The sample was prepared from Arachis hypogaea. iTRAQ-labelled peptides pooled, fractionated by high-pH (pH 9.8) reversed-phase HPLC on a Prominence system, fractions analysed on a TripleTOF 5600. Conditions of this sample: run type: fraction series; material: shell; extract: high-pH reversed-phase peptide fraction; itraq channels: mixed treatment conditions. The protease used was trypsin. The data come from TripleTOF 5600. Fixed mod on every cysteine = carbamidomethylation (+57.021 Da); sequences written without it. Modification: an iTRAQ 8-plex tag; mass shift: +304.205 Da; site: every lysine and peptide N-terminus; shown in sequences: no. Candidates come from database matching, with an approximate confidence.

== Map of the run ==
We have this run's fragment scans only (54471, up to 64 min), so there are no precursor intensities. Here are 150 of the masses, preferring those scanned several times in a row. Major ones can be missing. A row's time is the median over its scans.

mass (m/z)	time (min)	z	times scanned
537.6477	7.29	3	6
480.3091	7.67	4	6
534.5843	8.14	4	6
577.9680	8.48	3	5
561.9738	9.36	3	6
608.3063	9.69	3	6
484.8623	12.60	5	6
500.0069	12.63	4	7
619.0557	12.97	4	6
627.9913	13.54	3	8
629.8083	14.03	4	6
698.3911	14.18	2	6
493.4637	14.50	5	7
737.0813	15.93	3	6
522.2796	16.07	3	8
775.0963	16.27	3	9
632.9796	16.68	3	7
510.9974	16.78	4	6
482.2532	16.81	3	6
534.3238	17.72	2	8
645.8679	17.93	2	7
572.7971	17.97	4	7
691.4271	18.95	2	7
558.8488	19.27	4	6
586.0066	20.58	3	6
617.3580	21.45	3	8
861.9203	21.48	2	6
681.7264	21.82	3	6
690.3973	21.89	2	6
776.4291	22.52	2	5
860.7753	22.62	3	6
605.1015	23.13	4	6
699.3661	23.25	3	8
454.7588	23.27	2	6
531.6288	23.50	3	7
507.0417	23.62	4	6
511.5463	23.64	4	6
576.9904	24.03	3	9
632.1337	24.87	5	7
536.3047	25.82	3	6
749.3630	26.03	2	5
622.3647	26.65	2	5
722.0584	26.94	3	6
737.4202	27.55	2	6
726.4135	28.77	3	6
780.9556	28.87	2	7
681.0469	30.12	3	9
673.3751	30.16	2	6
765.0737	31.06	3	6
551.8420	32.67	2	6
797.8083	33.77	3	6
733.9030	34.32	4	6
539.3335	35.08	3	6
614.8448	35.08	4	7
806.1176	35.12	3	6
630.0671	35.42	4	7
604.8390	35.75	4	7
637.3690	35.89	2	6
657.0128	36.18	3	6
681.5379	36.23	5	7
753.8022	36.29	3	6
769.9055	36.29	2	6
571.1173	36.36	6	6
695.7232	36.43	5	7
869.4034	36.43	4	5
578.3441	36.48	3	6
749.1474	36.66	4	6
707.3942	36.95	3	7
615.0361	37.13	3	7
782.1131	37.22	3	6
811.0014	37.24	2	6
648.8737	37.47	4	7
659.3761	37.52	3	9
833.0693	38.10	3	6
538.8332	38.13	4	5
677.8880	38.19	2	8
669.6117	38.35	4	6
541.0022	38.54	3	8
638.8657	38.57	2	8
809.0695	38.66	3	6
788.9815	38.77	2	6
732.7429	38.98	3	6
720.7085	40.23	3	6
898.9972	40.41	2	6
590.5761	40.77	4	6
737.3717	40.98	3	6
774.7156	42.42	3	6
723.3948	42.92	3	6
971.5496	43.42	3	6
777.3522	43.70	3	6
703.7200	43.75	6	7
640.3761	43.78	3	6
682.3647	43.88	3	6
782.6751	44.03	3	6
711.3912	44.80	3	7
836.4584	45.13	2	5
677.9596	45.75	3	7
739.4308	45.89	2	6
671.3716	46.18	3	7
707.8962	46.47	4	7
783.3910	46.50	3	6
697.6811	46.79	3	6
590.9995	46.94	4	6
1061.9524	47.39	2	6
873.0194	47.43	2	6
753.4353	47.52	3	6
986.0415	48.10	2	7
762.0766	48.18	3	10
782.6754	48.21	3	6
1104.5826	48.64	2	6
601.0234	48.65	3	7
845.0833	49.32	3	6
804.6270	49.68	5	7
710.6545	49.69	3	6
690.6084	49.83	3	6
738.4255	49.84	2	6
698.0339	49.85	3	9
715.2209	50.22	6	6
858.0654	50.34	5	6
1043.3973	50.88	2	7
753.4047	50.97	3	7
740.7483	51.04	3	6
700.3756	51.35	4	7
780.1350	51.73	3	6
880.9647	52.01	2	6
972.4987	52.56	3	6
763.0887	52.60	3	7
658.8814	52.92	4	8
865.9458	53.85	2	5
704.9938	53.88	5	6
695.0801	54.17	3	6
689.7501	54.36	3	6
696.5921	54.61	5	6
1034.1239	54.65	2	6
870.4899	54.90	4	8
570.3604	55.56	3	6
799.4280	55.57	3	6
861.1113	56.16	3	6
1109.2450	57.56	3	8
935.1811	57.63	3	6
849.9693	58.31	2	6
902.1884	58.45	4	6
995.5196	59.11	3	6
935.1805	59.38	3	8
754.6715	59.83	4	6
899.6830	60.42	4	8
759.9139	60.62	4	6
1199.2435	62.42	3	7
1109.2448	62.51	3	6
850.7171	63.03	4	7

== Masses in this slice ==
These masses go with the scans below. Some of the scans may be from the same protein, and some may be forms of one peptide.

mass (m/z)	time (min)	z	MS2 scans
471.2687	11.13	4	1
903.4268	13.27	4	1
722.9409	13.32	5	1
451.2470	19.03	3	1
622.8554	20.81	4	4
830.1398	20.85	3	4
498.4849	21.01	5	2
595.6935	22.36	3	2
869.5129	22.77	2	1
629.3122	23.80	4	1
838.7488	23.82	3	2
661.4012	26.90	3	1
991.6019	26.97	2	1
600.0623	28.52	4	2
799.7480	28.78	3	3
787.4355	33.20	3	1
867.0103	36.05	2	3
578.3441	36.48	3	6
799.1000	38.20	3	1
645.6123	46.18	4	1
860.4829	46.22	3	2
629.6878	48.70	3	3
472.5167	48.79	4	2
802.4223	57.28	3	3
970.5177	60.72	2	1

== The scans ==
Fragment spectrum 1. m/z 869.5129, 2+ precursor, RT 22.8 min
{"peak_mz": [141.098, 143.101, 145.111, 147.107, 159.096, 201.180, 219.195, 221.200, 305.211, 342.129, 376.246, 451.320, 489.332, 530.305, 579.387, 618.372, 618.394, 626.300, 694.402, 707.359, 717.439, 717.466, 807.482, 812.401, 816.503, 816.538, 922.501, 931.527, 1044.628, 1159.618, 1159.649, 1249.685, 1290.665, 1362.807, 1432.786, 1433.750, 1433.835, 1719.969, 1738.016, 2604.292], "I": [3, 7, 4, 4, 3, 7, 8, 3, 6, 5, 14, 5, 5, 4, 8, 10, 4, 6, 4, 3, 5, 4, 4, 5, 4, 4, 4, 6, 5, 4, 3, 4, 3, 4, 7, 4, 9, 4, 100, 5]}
Best hit: AIEVVDLDQK
P(correct): 0.99
From: PUM-HD domain-containing protein (Ahy_A08g039146, A0A445BVE3)
Fragment annotation:
  451.320 y1
  579.387 y2
  694.402 y3
  807.482 y4
  922.501 y5
  1249.685 y8
  376.246 b1
  489.332 b2
  618.372 b3
  717.439 b4
  816.503 b5
  931.527 b6
  1044.628 b7
  1159.649 b8
  1738.016 prec
  305.211 tag ion

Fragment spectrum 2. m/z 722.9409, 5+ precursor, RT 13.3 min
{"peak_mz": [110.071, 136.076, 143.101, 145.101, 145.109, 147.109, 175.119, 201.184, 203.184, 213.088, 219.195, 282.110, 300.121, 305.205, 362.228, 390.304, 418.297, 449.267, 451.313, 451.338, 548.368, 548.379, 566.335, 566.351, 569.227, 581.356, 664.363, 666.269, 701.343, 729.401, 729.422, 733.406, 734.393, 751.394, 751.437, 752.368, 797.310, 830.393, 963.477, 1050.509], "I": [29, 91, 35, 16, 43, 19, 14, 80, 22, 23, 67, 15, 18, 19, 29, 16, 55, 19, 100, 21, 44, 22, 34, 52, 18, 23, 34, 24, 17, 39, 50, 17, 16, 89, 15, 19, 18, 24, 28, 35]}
Best hit: LYQGGGGGGGEDAPMGGAHDMPAGGSSDSGAGPK
P(correct): 0.60
From: Heat shock 70 kDa protein (Ahy_B01g055168, A0A445AVC1), if the peptide is right
Fragment annotation:
  451.313 y1
  548.368 y2
  418.297 b1
  581.356 b2
  390.304 a1
  110.071 immonium H
  136.076 immonium Y

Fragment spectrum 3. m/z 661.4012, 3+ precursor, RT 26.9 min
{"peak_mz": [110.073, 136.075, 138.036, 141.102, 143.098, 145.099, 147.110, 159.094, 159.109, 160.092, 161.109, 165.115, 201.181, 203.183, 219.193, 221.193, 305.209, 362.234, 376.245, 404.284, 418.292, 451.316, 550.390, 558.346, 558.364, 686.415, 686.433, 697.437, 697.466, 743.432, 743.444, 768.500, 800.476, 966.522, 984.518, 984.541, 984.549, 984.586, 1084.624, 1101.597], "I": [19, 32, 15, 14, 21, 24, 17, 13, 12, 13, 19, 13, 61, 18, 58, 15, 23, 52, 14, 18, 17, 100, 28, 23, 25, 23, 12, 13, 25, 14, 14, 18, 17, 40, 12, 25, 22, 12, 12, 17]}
Best hit: GPVQGGTTVIAFVK
P(correct): 0.99
From: lactoylglutathione lyase (Ahy_A01g000788, A0A445EL39)
Fragment annotation:
  451.316 y1
  550.390 y2
  697.466 y3
  768.500 y4
  362.234 b1
  558.364 b3
  686.415 b4
  743.432 b5
  984.541 b8-H2O

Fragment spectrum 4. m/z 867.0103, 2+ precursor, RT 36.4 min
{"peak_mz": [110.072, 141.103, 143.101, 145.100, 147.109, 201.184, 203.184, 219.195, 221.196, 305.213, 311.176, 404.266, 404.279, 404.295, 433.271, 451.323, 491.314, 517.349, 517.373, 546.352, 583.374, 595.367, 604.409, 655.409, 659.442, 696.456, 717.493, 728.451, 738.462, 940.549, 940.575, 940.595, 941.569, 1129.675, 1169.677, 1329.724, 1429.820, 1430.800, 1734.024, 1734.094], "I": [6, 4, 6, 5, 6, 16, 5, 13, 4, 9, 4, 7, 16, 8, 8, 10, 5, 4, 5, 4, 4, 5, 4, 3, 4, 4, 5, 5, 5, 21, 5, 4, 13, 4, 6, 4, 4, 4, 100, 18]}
Best hit: VSIIYDSLSK
P(correct): 0.90
From: Bark agglutinin (Ahy_B09g098671, A0A444XRS0)
Fragment annotation:
  451.323 y1
  738.462 y4
  404.279 b1
  491.314 b2
  604.409 b3
  717.493 b4
  305.213 tag ion

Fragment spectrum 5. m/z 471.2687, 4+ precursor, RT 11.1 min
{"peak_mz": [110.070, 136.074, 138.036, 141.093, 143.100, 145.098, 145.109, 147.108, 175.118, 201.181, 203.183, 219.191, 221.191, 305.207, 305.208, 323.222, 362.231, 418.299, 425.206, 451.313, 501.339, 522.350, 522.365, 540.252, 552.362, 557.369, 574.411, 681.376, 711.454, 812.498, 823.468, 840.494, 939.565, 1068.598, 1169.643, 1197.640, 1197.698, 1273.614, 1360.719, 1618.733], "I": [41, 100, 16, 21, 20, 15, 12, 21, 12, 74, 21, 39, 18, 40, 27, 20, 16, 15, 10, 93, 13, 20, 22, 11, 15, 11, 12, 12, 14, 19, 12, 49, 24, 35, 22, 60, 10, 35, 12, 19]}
Best hit: LRHEVEEYAK
P(correct): 0.99
From: Serine hydroxymethyltransferase (Ahy_A07g036655, A0A445CGM8)
Fragment annotation:
  451.313 y1
  522.350 y2
  418.299 b1
  711.454 b3
  840.494 b4
  939.565 b5
  1068.598 b6
  1197.640 b7
  1360.719 b8
  557.369 b2-NH3
  823.468 b4-NH3
  812.498 a4
  1169.643 a7
  110.070 immonium H
  136.074 immonium Y
  305.208 tag ion

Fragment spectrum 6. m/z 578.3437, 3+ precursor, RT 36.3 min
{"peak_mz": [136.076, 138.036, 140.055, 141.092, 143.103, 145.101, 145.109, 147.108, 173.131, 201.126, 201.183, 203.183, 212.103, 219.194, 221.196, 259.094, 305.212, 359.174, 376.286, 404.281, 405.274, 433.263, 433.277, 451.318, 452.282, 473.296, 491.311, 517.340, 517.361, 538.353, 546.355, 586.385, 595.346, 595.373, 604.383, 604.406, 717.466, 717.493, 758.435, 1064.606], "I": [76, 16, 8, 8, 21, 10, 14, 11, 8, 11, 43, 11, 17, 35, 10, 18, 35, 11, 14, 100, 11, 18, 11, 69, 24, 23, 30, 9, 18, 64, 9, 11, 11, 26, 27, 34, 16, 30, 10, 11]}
The same neutral mass as scan 4, at another charge and at about the same time. The peaks in common include that scan's b1, b2, b3, b4 and y1.
Best hit: VSIIYDSLSK
P(correct): 0.99
From: Bark agglutinin (Ahy_B09g098671, A0A444XRS0)
Fragment annotation:
  451.318 y1
  538.353 y2
  404.281 b1
  491.311 b2
  604.406 b3
  717.493 b4
  473.296 b2-H2O
  586.385 b3-H2O
  1064.606 b7-H2O
  376.286 a1
  136.076 immonium Y
  305.212 tag ion

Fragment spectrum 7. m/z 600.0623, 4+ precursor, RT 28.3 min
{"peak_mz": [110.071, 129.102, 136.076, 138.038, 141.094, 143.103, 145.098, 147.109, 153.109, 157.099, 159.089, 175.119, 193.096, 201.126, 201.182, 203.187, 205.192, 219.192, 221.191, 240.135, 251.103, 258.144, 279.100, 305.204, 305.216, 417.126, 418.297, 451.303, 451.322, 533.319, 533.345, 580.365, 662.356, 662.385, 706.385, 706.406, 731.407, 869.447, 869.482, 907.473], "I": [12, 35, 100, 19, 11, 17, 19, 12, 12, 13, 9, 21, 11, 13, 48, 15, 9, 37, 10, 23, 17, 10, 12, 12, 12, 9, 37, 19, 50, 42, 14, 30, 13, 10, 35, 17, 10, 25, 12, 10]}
Best hit: LDESTGYIDYDQLEK
P(correct): 0.90
From: Serine hydroxymethyltransferase (Ahy_A07g036655, A0A445CGM8)
Fragment annotation:
  451.322 y1
  580.365 y2
  418.297 b1
  533.319 b2
  662.356 b3
  907.473 b6
  136.076 immonium Y
  305.216 tag ion

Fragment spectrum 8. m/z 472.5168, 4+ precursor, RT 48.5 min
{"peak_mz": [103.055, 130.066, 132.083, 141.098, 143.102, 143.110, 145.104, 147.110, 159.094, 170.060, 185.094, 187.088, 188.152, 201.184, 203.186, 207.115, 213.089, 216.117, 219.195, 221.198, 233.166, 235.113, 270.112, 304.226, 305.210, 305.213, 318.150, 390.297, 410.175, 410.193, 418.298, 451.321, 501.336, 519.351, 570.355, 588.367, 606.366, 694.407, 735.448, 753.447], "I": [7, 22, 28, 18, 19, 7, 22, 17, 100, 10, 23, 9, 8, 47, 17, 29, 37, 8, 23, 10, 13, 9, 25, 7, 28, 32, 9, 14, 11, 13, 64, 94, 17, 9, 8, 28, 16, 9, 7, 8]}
Best hit: ITSFLDPDGWK
P(correct): 0.99
From: lactoylglutathione lyase (Ahy_A01g000788, A0A445EL39)
Fragment annotation:
  451.321 y1
  694.407 y3
  418.298 b1
  519.351 b2
  606.366 b3
  753.447 b4
  501.336 b2-H2O
  588.367 b3-H2O
  735.448 b4-H2O
  390.297 a1
  185.094 int DP-CO
  213.089 int DP
  270.112 int PDG
  159.094 immonium W
  305.213 tag ion

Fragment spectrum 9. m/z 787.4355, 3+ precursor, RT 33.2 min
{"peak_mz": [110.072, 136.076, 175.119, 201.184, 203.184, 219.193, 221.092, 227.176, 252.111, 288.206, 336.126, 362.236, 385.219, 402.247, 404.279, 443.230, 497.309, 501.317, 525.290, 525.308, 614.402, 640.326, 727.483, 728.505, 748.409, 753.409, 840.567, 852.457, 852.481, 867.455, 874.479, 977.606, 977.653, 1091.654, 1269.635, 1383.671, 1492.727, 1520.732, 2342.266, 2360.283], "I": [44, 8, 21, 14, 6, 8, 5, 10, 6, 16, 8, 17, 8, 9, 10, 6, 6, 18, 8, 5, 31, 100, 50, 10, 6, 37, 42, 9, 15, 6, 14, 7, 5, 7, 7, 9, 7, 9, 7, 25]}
Best hit: GYDIVSGGTDNHLLLVNLR
P(correct): 0.99
From: Serine hydroxymethyltransferase (Ahy_A07g036655, A0A445CGM8)
Fragment annotation:
  175.119 y1
  288.206 y2
  402.247 y3
  501.317 y4
  614.402 y5
  727.483 y6
  840.567 y7
  362.236 b1
  640.326 b3
  753.409 b4
  852.481 b5
  1269.635 b10
  1383.671 b11
  1520.732 b12
  385.219 y3-NH3
  497.309 a2
  1492.727 a12
  2360.283 prec
  227.176 int LL
  252.111 int NH
  110.072 immonium H
  136.076 immonium Y

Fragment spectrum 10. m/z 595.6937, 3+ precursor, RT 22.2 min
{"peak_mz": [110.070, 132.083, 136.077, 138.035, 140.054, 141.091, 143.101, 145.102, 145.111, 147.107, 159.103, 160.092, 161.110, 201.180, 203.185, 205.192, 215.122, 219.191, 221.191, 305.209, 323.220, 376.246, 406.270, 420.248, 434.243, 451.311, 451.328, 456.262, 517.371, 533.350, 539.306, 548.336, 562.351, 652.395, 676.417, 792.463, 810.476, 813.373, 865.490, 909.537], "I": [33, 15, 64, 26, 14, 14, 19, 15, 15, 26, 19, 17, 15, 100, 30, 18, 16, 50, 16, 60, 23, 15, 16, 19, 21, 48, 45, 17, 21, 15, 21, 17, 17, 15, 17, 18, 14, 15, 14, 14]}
Best hit: AYLGTVLSPQK
P(correct): 0.99
From: PUM-HD domain-containing protein (Ahy_A08g039146, A0A445BVE3)
Fragment annotation:
  451.311 y1
  676.417 y3
  376.246 b1
  539.306 b2
  652.395 b3
  810.476 b5
  909.537 b6
  562.351 y2-NH3
  792.463 b5-H2O
  136.077 immonium Y
  305.209 tag ion

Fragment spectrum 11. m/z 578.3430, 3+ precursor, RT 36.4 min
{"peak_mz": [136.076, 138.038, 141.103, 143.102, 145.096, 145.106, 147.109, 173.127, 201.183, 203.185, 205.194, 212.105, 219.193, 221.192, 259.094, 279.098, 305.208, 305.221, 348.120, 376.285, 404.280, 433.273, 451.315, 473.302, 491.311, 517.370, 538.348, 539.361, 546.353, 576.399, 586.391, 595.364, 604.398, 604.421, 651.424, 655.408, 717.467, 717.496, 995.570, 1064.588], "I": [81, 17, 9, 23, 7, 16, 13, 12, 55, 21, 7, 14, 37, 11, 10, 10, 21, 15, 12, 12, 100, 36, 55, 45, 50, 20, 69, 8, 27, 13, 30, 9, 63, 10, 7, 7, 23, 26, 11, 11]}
The same neutral mass as scan 4, at another charge and at about the same time. The peaks in common include scan 4's b1, b2, b3 and y1.
Best hit: VSIIYDSLSK
P(correct): 0.90
From: Bark agglutinin (Ahy_B09g098671, A0A444XRS0)
Fragment annotation:
  451.315 y1
  538.348 y2
  651.424 y3
  404.280 b1
  491.311 b2
  604.398 b3
  717.467 b4
  995.570 b6
  473.302 b2-H2O
  586.391 b3-H2O
  1064.588 b7-H2O
  376.285 a1
  576.399 a3
  279.098 int YD
  136.076 immonium Y

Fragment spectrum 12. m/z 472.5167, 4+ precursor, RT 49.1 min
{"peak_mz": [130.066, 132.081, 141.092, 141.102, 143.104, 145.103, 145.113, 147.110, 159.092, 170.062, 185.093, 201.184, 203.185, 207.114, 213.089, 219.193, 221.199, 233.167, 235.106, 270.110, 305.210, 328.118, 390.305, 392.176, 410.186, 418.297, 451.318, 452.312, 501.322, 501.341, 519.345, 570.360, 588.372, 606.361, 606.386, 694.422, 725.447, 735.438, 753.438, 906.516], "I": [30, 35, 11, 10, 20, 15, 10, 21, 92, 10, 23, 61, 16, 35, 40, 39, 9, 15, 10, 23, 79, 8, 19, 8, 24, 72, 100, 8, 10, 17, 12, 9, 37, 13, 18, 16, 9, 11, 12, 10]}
Same precursor as scan 8. Recurring here: that scan's b1, b2, b4, y1 and y3.
Best hit: ITSFLDPDGWK
P(correct): 0.99
From: lactoylglutathione lyase (Ahy_A01g000788, A0A445EL39)
Fragment annotation:
  451.318 y1
  694.422 y3
  418.297 b1
  519.345 b2
  606.386 b3
  753.438 b4
  501.341 b2-H2O
  588.372 b3-H2O
  735.438 b4-H2O
  390.305 a1
  725.447 a4
  185.093 int DP-CO
  207.114 int SF-CO
  213.089 int DP
  235.106 int SF
  270.110 int PDG
  159.092 immonium W
  305.210 tag ion

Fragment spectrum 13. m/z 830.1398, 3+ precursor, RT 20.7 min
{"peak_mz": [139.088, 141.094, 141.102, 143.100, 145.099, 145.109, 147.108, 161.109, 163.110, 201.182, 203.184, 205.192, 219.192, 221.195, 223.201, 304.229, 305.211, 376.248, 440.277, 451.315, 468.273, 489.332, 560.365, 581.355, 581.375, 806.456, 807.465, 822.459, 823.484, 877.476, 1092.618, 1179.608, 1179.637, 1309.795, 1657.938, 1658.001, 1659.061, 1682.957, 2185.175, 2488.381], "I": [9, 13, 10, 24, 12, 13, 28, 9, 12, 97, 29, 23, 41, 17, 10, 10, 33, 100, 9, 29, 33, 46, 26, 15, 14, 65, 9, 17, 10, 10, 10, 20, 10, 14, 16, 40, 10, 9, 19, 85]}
Best hit: AIAFDEIDKAPEEK
P(correct): 0.99
From: Elongation factor Tu (Ahy_A06g026563, A0A445CKV5)
Fragment annotation:
  451.315 y1
  806.456 y4
  877.476 y5
  1309.795 y6
  376.248 b1
  489.332 b2
  560.365 b3
  822.459 b5
  1179.608 b8
  1682.957 b10
  2488.381 prec
  305.211 tag ion
  807.465 y4 13C

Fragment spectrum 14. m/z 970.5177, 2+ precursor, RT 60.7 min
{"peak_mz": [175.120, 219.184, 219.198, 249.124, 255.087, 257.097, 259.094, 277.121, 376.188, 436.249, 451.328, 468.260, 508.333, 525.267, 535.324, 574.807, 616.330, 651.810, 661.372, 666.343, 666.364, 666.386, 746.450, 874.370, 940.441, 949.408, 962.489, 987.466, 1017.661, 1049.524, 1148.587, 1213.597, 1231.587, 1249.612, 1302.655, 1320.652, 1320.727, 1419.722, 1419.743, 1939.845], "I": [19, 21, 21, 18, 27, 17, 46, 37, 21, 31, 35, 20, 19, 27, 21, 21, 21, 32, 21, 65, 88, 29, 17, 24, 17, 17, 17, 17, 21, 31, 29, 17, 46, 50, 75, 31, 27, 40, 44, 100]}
Best hit: MVMPGDNVTAVFELI
P(correct): 0.99
From: Elongation factor Tu (Ahy_A06g026563, A0A445CKV5)
Fragment annotation:
  436.249 b1
  535.324 b2
  666.364 b3
  1049.524 b7
  1148.587 b8
  1249.612 b9
  1320.652 b10
  1419.722 b11
  1302.655 b10-H2O
  376.188 int VFE

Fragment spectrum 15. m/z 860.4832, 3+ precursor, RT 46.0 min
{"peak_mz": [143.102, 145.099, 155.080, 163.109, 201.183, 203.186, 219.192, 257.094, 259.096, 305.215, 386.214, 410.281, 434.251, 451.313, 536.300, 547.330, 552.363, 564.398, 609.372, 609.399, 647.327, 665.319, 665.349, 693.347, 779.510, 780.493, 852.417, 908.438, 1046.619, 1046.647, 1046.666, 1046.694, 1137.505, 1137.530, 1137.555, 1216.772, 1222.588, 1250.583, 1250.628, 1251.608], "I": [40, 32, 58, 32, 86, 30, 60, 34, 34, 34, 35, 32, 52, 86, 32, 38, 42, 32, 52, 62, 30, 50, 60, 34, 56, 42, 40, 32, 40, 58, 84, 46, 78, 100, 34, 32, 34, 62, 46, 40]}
Best hit: GSSEWGGDGLIGLPGLGLGTK
P(correct): 0.99
From: PUM-HD domain-containing protein (Ahy_A08g039146, A0A445BVE3)
Fragment annotation:
  451.313 y1
  552.363 y2
  609.399 y3
  1046.647 y8
  1216.772 y10
  536.300 b3
  665.349 b4
  908.438 b6
  1137.505 b9
  1250.583 b10
  647.327 b4-H2O
  1222.588 a10

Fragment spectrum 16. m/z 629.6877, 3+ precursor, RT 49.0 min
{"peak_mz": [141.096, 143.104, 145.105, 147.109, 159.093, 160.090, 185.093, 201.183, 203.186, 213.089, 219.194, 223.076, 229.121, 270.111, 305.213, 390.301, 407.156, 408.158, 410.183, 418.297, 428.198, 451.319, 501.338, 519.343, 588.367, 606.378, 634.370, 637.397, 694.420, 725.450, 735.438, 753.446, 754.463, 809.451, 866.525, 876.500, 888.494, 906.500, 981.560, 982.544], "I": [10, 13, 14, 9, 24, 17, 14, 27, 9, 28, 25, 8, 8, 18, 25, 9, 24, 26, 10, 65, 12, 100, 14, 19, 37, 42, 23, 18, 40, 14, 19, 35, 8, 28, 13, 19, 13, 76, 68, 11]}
The same neutral mass as scan 8, in a different charge state. Shared peaks include scan 8's b1, b2, b3, b4, y1 and y3.
Best hit: ITSFLDPDGWK
P(correct): 0.99
From: lactoylglutathione lyase (Ahy_A01g000788, A0A445EL39)
Fragment annotation:
  451.319 y1
  637.397 y2
  694.420 y3
  809.451 y4
  906.500 y5
  418.297 b1
  519.343 b2
  606.378 b3
  753.446 b4
  866.525 b5
  981.560 b6
  888.494 y5-H2O
  501.338 b2-H2O
  588.367 b3-H2O
  735.438 b4-H2O
  390.301 a1
  725.450 a4
  185.093 int DP-CO
  213.089 int DP
  229.121 int LD
  270.111 int PDG
  159.093 immonium W
  305.213 tag ion

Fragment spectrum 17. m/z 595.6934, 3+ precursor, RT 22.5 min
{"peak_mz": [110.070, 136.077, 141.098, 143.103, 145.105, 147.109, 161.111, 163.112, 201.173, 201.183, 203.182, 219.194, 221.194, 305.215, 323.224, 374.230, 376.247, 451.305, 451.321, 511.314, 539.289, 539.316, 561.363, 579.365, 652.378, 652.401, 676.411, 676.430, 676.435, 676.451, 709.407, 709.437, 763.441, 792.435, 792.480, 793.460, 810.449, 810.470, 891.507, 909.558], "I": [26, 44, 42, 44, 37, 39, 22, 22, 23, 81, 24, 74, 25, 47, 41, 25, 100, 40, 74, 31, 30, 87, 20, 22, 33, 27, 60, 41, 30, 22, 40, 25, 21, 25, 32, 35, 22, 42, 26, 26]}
Same precursor as scan 10 and at about the same time. Recurring here: scan 10's b1, b2, b3, b5, y1 and y3.
Best hit: AYLGTVLSPQK
P(correct): 0.99
From: PUM-HD domain-containing protein (Ahy_A08g039146, A0A445BVE3)
Fragment annotation:
  451.321 y1
  676.430 y3
  376.247 b1
  539.316 b2
  652.401 b3
  810.470 b5
  511.314 a2
  136.077 immonium Y
  305.215 tag ion

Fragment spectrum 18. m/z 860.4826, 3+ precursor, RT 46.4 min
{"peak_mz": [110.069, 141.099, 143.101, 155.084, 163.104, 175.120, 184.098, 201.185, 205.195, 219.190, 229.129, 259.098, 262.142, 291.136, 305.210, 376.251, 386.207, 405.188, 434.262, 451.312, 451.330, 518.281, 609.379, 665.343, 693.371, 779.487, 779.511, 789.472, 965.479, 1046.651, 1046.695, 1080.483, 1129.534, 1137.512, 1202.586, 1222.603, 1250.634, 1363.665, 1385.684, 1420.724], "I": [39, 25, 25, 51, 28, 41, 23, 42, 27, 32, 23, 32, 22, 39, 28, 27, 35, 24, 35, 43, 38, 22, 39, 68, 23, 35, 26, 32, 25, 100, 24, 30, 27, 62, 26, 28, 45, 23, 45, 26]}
Same precursor as scan 15 and at about the same time. The peaks in common include scan 15's b4, b9, y1 and y8.
Best hit: GSSEWGGDGLIGLPGLGLGTK
P(correct): 0.99
From: PUM-HD domain-containing protein (Ahy_A08g039146, A0A445BVE3)
Fragment annotation:
  451.312 y1
  609.379 y3
  779.487 y5
  1046.651 y8
  665.343 b4
  965.479 b7
  1080.483 b8
  1137.512 b9
  1363.665 b11
  1420.724 b12
  518.281 b3-H2O
  305.210 tag ion

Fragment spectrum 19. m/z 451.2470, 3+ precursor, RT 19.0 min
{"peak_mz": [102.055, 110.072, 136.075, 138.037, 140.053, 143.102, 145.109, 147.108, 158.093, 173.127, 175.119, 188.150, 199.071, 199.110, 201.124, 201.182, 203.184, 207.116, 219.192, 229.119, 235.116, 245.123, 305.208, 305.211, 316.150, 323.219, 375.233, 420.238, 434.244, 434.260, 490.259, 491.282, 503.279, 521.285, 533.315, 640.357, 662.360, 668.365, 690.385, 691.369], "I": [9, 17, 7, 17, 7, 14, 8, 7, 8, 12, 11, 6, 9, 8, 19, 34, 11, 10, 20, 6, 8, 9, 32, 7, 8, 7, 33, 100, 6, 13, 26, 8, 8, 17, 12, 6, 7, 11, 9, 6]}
Best hit: DIESLDLSR
P(correct): 0.80
From: UDP-N-acetylglucosamine diphosphorylase (Ahy_B03g062042, A0A444ZSW4), if the peptide is right
Fragment annotation:
  175.119 y1
  375.233 y3
  490.259 y4
  690.385 y6
  420.238 b1
  533.315 b2
  662.360 b3
  158.093 y1-NH3
  245.123 y2-NH3
  316.150 int SLD
  102.055 immonium E
  305.211 tag ion

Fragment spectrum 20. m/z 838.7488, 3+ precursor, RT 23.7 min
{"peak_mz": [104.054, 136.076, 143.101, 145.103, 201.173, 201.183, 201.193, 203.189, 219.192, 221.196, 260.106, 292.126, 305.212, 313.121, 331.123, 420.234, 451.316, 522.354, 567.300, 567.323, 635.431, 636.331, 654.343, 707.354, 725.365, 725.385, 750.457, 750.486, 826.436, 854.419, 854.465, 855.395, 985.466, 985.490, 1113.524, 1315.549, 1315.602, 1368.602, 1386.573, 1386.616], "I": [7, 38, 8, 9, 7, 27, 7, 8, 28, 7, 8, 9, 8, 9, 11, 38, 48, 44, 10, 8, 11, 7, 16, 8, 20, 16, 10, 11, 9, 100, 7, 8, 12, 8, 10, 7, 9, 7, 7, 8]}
Best hit: DFSAEMQSDAYQSDIAK
P(correct): 0.99
From: Serine hydroxymethyltransferase (Ahy_A07g036655, A0A445CGM8)
Fragment annotation:
  451.316 y1
  522.354 y2
  635.431 y3
  750.457 y4
  420.234 b1
  567.300 b2
  654.343 b3
  725.385 b4
  854.419 b5
  985.466 b6
  1113.524 b7
  1315.602 b9
  1386.616 b10
  636.331 b3-H2O
  707.354 b4-H2O
  1368.602 b10-H2O
  260.106 int MQ
  292.126 int YQ
  331.123 int QSD
  104.054 immonium M
  136.076 immonium Y
  305.212 tag ion

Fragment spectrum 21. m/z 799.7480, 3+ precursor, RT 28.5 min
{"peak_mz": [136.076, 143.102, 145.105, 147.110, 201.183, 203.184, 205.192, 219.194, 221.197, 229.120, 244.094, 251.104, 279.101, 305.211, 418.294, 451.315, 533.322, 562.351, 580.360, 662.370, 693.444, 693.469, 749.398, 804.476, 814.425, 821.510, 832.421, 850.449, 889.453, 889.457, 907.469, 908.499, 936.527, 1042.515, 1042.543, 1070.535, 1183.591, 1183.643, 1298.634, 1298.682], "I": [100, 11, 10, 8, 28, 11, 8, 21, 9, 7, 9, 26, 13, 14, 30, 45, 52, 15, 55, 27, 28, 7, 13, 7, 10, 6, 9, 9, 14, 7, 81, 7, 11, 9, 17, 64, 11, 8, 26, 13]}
Same neutral mass as scan 7, in a different charge state and at about the same time. Shared peaks include that scan's b1, b2, b3, b6, y1 and y2.
Best hit: LDESTGYIDYDQLEK
P(correct): 0.99
From: Serine hydroxymethyltransferase (Ahy_A07g036655, A0A445CGM8)
Fragment annotation:
  451.315 y1
  580.360 y2
  693.444 y3
  821.510 y4
  936.527 y5
  418.294 b1
  533.322 b2
  662.370 b3
  749.398 b4
  850.449 b5
  907.469 b6
  1070.535 b7
  1183.591 b8
  1298.634 b9
  562.351 y2-H2O
  804.476 y4-NH3
  832.421 b5-H2O
  889.457 b6-H2O
  244.094 int DQ
  136.076 immonium Y
  305.211 tag ion

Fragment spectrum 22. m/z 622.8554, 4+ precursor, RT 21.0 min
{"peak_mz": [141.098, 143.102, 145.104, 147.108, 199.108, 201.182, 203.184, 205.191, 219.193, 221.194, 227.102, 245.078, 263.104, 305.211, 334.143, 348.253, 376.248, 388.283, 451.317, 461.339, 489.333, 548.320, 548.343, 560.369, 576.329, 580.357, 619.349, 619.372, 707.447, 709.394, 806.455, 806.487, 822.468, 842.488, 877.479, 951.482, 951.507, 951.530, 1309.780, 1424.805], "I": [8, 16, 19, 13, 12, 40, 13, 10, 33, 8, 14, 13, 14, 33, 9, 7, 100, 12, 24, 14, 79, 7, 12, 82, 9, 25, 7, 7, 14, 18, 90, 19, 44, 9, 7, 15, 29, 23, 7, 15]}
The same neutral mass as scan 13, in a different charge state and at about the same time. Shared peaks include scan 13's b1, b2, b3, b5, y1, y4, y5 and y6.
Best hit: AIAFDEIDKAPEEK
P(correct): 0.99
From: Elongation factor Tu (Ahy_A06g026563, A0A445CKV5)
Fragment annotation:
  451.317 y1
  580.357 y2
  709.394 y3
  806.455 y4
  877.479 y5
  1309.780 y6
  1424.805 y7
  376.248 b1
  489.333 b2
  560.369 b3
  707.447 b4
  822.468 b5
  951.507 b6
  348.253 a1
  461.339 a2
  199.108 int PE-CO
  227.102 int PE
  245.078 int DE
  263.104 int FD
  619.372 int DKA
  305.211 tag ion

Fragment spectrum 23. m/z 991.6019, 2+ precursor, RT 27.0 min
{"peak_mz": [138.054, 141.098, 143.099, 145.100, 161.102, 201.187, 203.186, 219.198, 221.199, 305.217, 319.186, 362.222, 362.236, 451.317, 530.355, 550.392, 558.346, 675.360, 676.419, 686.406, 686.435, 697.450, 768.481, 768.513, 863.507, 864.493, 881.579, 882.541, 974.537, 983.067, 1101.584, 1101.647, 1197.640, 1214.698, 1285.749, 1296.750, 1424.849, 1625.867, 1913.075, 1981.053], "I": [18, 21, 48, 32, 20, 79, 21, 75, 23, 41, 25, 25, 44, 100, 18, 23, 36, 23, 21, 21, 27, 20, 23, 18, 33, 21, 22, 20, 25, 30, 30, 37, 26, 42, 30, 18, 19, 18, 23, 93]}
Same neutral mass as scan 3, in a different charge state and at about the same time. The peaks in common include scan 3's b1, b4, y1, y2, y3 and y4.
Best hit: GPVQGGTTVIAFVK
P(correct): 0.99
From: lactoylglutathione lyase (Ahy_A01g000788, A0A445EL39)
Fragment annotation:
  451.317 y1
  550.392 y2
  697.450 y3
  768.481 y4
  881.579 y5
  1424.849 y11
  362.236 b1
  558.346 b3
  686.406 b4
  1214.698 b10
  1285.749 b11
  530.355 a3
  983.067 prec-NH3 2+

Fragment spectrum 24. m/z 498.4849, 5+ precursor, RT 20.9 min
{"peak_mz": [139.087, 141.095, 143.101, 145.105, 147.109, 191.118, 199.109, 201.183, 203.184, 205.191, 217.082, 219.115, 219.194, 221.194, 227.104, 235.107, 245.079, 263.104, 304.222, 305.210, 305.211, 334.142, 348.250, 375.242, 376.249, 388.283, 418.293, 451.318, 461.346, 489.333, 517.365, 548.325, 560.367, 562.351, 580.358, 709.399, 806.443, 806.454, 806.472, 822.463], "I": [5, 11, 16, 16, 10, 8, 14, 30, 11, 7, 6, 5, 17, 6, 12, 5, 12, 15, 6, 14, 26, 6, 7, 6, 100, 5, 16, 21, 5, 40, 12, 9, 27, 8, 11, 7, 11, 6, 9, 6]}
Same neutral mass as scan 22, at another charge and at about the same time. Recurring here: scan 22's b1, b2, b3, b5, y1, y2, y3 and y4.
Best hit: AIAFDEIDKAPEEK
P(correct): 0.99
From: Elongation factor Tu (Ahy_A06g026563, A0A445CKV5)
Fragment annotation:
  451.318 y1
  580.358 y2
  709.399 y3
  806.454 y4
  376.249 b1
  489.333 b2
  560.367 b3
  822.463 b5
  806.472 b9 2+
  562.351 y2-H2O
  348.250 a1
  199.109 int PE-CO
  227.104 int PE
  235.107 int FD-CO
  263.104 int FD
  305.211 tag ion

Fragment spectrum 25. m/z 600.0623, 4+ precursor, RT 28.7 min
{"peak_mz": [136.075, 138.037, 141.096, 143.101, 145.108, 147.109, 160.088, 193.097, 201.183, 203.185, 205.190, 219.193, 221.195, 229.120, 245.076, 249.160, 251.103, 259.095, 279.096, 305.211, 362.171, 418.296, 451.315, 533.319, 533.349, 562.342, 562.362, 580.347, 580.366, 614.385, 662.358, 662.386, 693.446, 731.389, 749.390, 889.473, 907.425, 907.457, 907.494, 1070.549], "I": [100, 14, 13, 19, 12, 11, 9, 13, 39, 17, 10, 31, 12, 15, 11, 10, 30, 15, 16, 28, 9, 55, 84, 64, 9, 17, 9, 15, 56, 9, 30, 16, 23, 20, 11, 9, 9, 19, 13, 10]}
Same precursor as scan 7 and at about the same time. The peaks in common include scan 7's b1, b2, b3, b6, y1 and y2.
Best hit: LDESTGYIDYDQLEK
P(correct): 0.99
From: Serine hydroxymethyltransferase (Ahy_A07g036655, A0A445CGM8)
Fragment annotation:
  451.315 y1
  580.366 y2
  693.446 y3
  418.296 b1
  533.319 b2
  662.358 b3
  749.390 b4
  907.457 b6
  1070.549 b7
  562.342 y2-H2O
  731.389 b4-H2O
  889.473 b6-H2O
  245.076 int DE
  251.103 int DY-CO
  279.096 int DY
  136.075 immonium Y
  305.211 tag ion

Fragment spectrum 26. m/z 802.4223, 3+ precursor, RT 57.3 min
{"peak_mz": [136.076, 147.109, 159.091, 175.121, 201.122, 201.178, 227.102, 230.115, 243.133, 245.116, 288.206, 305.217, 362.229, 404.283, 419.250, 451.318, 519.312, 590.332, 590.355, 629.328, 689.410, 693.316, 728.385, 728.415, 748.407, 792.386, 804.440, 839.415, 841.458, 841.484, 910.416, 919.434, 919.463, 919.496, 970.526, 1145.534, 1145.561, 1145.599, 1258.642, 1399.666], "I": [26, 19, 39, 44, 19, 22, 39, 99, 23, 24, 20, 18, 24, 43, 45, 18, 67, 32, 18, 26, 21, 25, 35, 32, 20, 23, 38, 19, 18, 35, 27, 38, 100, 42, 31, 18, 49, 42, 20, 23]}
Best hit: VDAVDDPELLELVEM[+15.9949]ELR
P(correct): 0.99
From: Elongation factor Tu (Ahy_A06g026563, A0A445CKV5)
Fragment annotation:
  175.121 y1
  288.206 y2
  693.316 y5
  792.386 y6
  404.283 b1
  519.312 b2
  590.355 b3
  689.410 b4
  804.440 b5
  919.463 b6
  1145.561 b8
  1258.642 b9
  629.328 y5-CH4SO
  970.526 y8-CH4SO

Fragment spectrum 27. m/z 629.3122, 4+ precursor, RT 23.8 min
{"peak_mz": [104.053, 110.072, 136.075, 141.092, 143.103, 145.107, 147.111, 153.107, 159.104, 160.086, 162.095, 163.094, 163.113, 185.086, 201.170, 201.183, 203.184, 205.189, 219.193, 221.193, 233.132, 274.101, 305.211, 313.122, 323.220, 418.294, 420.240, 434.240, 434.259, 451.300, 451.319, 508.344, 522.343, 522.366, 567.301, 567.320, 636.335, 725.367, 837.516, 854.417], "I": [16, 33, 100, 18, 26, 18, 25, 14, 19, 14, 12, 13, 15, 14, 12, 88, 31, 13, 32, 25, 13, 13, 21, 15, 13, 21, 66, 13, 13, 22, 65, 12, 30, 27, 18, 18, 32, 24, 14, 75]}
Same neutral mass as scan 20, in a different charge state and at about the same time. The peaks in common include scan 20's b1, b2, b4, b5 and y1.
Best hit: DFSAEMQSDAYQSDIAK
P(correct): 0.90
From: Serine hydroxymethyltransferase (Ahy_A07g036655, A0A445CGM8)
Fragment annotation:
  451.319 y1
  420.240 b1
  567.301 b2
  725.367 b4
  854.417 b5
  636.335 b3-H2O
  274.101 int SDA
  104.053 immonium M
  136.075 immonium Y
  305.211 tag ion

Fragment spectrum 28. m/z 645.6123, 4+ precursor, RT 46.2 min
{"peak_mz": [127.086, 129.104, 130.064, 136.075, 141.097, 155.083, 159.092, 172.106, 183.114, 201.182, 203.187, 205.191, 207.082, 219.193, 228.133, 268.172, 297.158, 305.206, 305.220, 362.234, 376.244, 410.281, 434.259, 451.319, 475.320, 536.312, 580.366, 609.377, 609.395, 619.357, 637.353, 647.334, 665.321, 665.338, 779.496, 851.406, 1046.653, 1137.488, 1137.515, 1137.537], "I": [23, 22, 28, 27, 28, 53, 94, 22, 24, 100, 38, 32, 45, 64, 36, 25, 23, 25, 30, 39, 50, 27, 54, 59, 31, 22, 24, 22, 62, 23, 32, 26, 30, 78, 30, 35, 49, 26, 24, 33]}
Same neutral mass as scan 18, in a different charge state and at about the same time. Shared peaks include scan 18's b4, b9, y1, y5 and y8.
Best hit: GSSEWGGDGLIGLPGLGLGTK
P(correct): 0.90
From: PUM-HD domain-containing protein (Ahy_A08g039146, A0A445BVE3)
Fragment annotation:
  451.319 y1
  609.395 y3
  779.496 y5
  1046.653 y8
  580.366 y9 2+
  362.234 b1
  665.338 b4
  1137.515 b9
  268.172 y2-NH3 2+
  647.334 b4-H2O
  228.133 int GLG
  159.092 immonium W

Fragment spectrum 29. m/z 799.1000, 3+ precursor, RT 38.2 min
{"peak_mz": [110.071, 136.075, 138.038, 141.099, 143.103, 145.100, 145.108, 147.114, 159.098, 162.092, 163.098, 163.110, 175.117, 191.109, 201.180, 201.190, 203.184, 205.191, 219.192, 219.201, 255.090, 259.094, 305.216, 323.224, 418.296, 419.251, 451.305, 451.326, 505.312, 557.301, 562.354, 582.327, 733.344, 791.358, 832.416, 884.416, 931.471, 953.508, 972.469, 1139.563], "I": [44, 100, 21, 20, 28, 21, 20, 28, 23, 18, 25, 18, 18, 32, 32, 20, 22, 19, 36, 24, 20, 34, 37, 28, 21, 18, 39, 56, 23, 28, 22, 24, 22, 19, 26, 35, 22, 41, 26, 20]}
Best hit: no confident match

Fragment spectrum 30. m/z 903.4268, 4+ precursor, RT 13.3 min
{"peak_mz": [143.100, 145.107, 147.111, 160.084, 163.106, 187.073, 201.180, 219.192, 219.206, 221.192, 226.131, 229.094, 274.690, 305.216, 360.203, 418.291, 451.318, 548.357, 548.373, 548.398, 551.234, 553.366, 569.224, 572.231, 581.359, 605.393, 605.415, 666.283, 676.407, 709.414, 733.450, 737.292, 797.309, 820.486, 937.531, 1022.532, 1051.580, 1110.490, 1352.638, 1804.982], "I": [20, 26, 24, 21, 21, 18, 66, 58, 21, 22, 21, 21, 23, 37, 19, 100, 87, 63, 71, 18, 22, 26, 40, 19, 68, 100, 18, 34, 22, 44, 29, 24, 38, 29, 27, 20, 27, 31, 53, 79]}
Best hit: LYQGGGGGGGEDAPMGGAHDMPAGGSSDSGAGPK
P(correct): 0.90
From: Heat shock 70 kDa protein (Ahy_B01g055168, A0A445AVC1)
Fragment annotation:
  451.318 y1
  548.373 y2
  274.690 y2 2+
  605.393 y3
  733.450 y5
  820.486 y6
  1022.532 y8
  418.291 b1
  581.359 b2
  709.414 b3
  1352.638 b12
  1110.490 b21 2+
  553.366 a2
  229.094 int GGGG

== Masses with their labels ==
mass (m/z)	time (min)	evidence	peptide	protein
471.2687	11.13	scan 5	LRHEVEEYAK	Serine hydroxymethyltransferase (A0A445CGM8)
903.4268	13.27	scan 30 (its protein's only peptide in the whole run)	LYQGGGGGGGEDAPMGGAHDMPAGGSSDSGAGPK	Heat shock 70 kDa protein (A0A445AVC1) (rests on one peptide)
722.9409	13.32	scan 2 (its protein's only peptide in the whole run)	LYQGGGGGGGEDAPMGGAHDMPAGGSSDSGAGPK (uncertain)	Heat shock 70 kDa protein (A0A445AVC1), if the peptide is right (rests on one peptide)
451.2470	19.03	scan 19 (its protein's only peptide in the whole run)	DIESLDLSR (uncertain)	UDP-N-acetylglucosamine diphosphorylase (A0A444ZSW4), if the peptide is right (rests on one peptide)
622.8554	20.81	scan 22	AIAFDEIDKAPEEK	Elongation factor Tu (A0A445CKV5)
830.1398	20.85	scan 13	AIAFDEIDKAPEEK	Elongation factor Tu (A0A445CKV5)
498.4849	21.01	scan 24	AIAFDEIDKAPEEK	Elongation factor Tu (A0A445CKV5)
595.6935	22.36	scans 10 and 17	AYLGTVLSPQK	PUM-HD domain-containing protein (A0A445BVE3)
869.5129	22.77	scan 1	AIEVVDLDQK	PUM-HD domain-containing protein (A0A445BVE3)
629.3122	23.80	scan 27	DFSAEMQSDAYQSDIAK	Serine hydroxymethyltransferase (A0A445CGM8)
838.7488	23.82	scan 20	DFSAEMQSDAYQSDIAK	Serine hydroxymethyltransferase (A0A445CGM8)
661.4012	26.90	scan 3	GPVQGGTTVIAFVK	lactoylglutathione lyase (A0A445EL39)
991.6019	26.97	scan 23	GPVQGGTTVIAFVK	lactoylglutathione lyase (A0A445EL39)
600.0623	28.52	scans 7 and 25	LDESTGYIDYDQLEK	Serine hydroxymethyltransferase (A0A445CGM8)
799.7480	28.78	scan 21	LDESTGYIDYDQLEK	Serine hydroxymethyltransferase (A0A445CGM8)
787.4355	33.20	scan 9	GYDIVSGGTDNHLLLVNLR	Serine hydroxymethyltransferase (A0A445CGM8)
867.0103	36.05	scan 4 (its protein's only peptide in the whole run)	VSIIYDSLSK	Bark agglutinin (A0A444XRS0) (rests on one peptide)
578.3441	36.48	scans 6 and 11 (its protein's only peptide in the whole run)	VSIIYDSLSK	Bark agglutinin (A0A444XRS0) (rests on one peptide)
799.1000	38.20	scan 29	unknown	-
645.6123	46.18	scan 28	GSSEWGGDGLIGLPGLGLGTK	PUM-HD domain-containing protein (A0A445BVE3)
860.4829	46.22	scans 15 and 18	GSSEWGGDGLIGLPGLGLGTK	PUM-HD domain-containing protein (A0A445BVE3)
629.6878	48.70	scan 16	ITSFLDPDGWK	lactoylglutathione lyase (A0A445EL39)
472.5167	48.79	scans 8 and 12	ITSFLDPDGWK	lactoylglutathione lyase (A0A445EL39)
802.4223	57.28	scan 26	VDAVDDPELLELVEM[+15.9949]ELR	Elongation factor Tu (A0A445CKV5)
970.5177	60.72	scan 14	MVMPGDNVTAVFELI	Elongation factor Tu (A0A445CKV5)

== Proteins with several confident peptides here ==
- Scans 1, 10, 15, 17, 18 and 28: 3 peptides of PUM-HD domain-containing protein (Ahy_A08g039146, A0A445BVE3). These scans cover residues 189-209, 608-618 and 835-844 of its 1078 residues.
- Scans 3, 8, 12, 16 and 23: 2 peptides of lactoylglutathione lyase (Ahy_A01g000788, A0A445EL39). These scans cover residues 113-126 and 256-266 of its 280 residues.
- Scans 5, 7, 9, 20, 21, 25 and 27: 4 peptides of Serine hydroxymethyltransferase (Ahy_A07g036655, A0A445CGM8). These scans cover residues 194-208, 365-383 and 465-491 of its 507 residues.
- Scans 13, 14, 22, 24 and 26: 3 peptides of Elongation factor Tu (Ahy_A06g026563, A0A445CKV5). These scans cover residues 100-113, 194-211 and 410-424 of its 454 residues.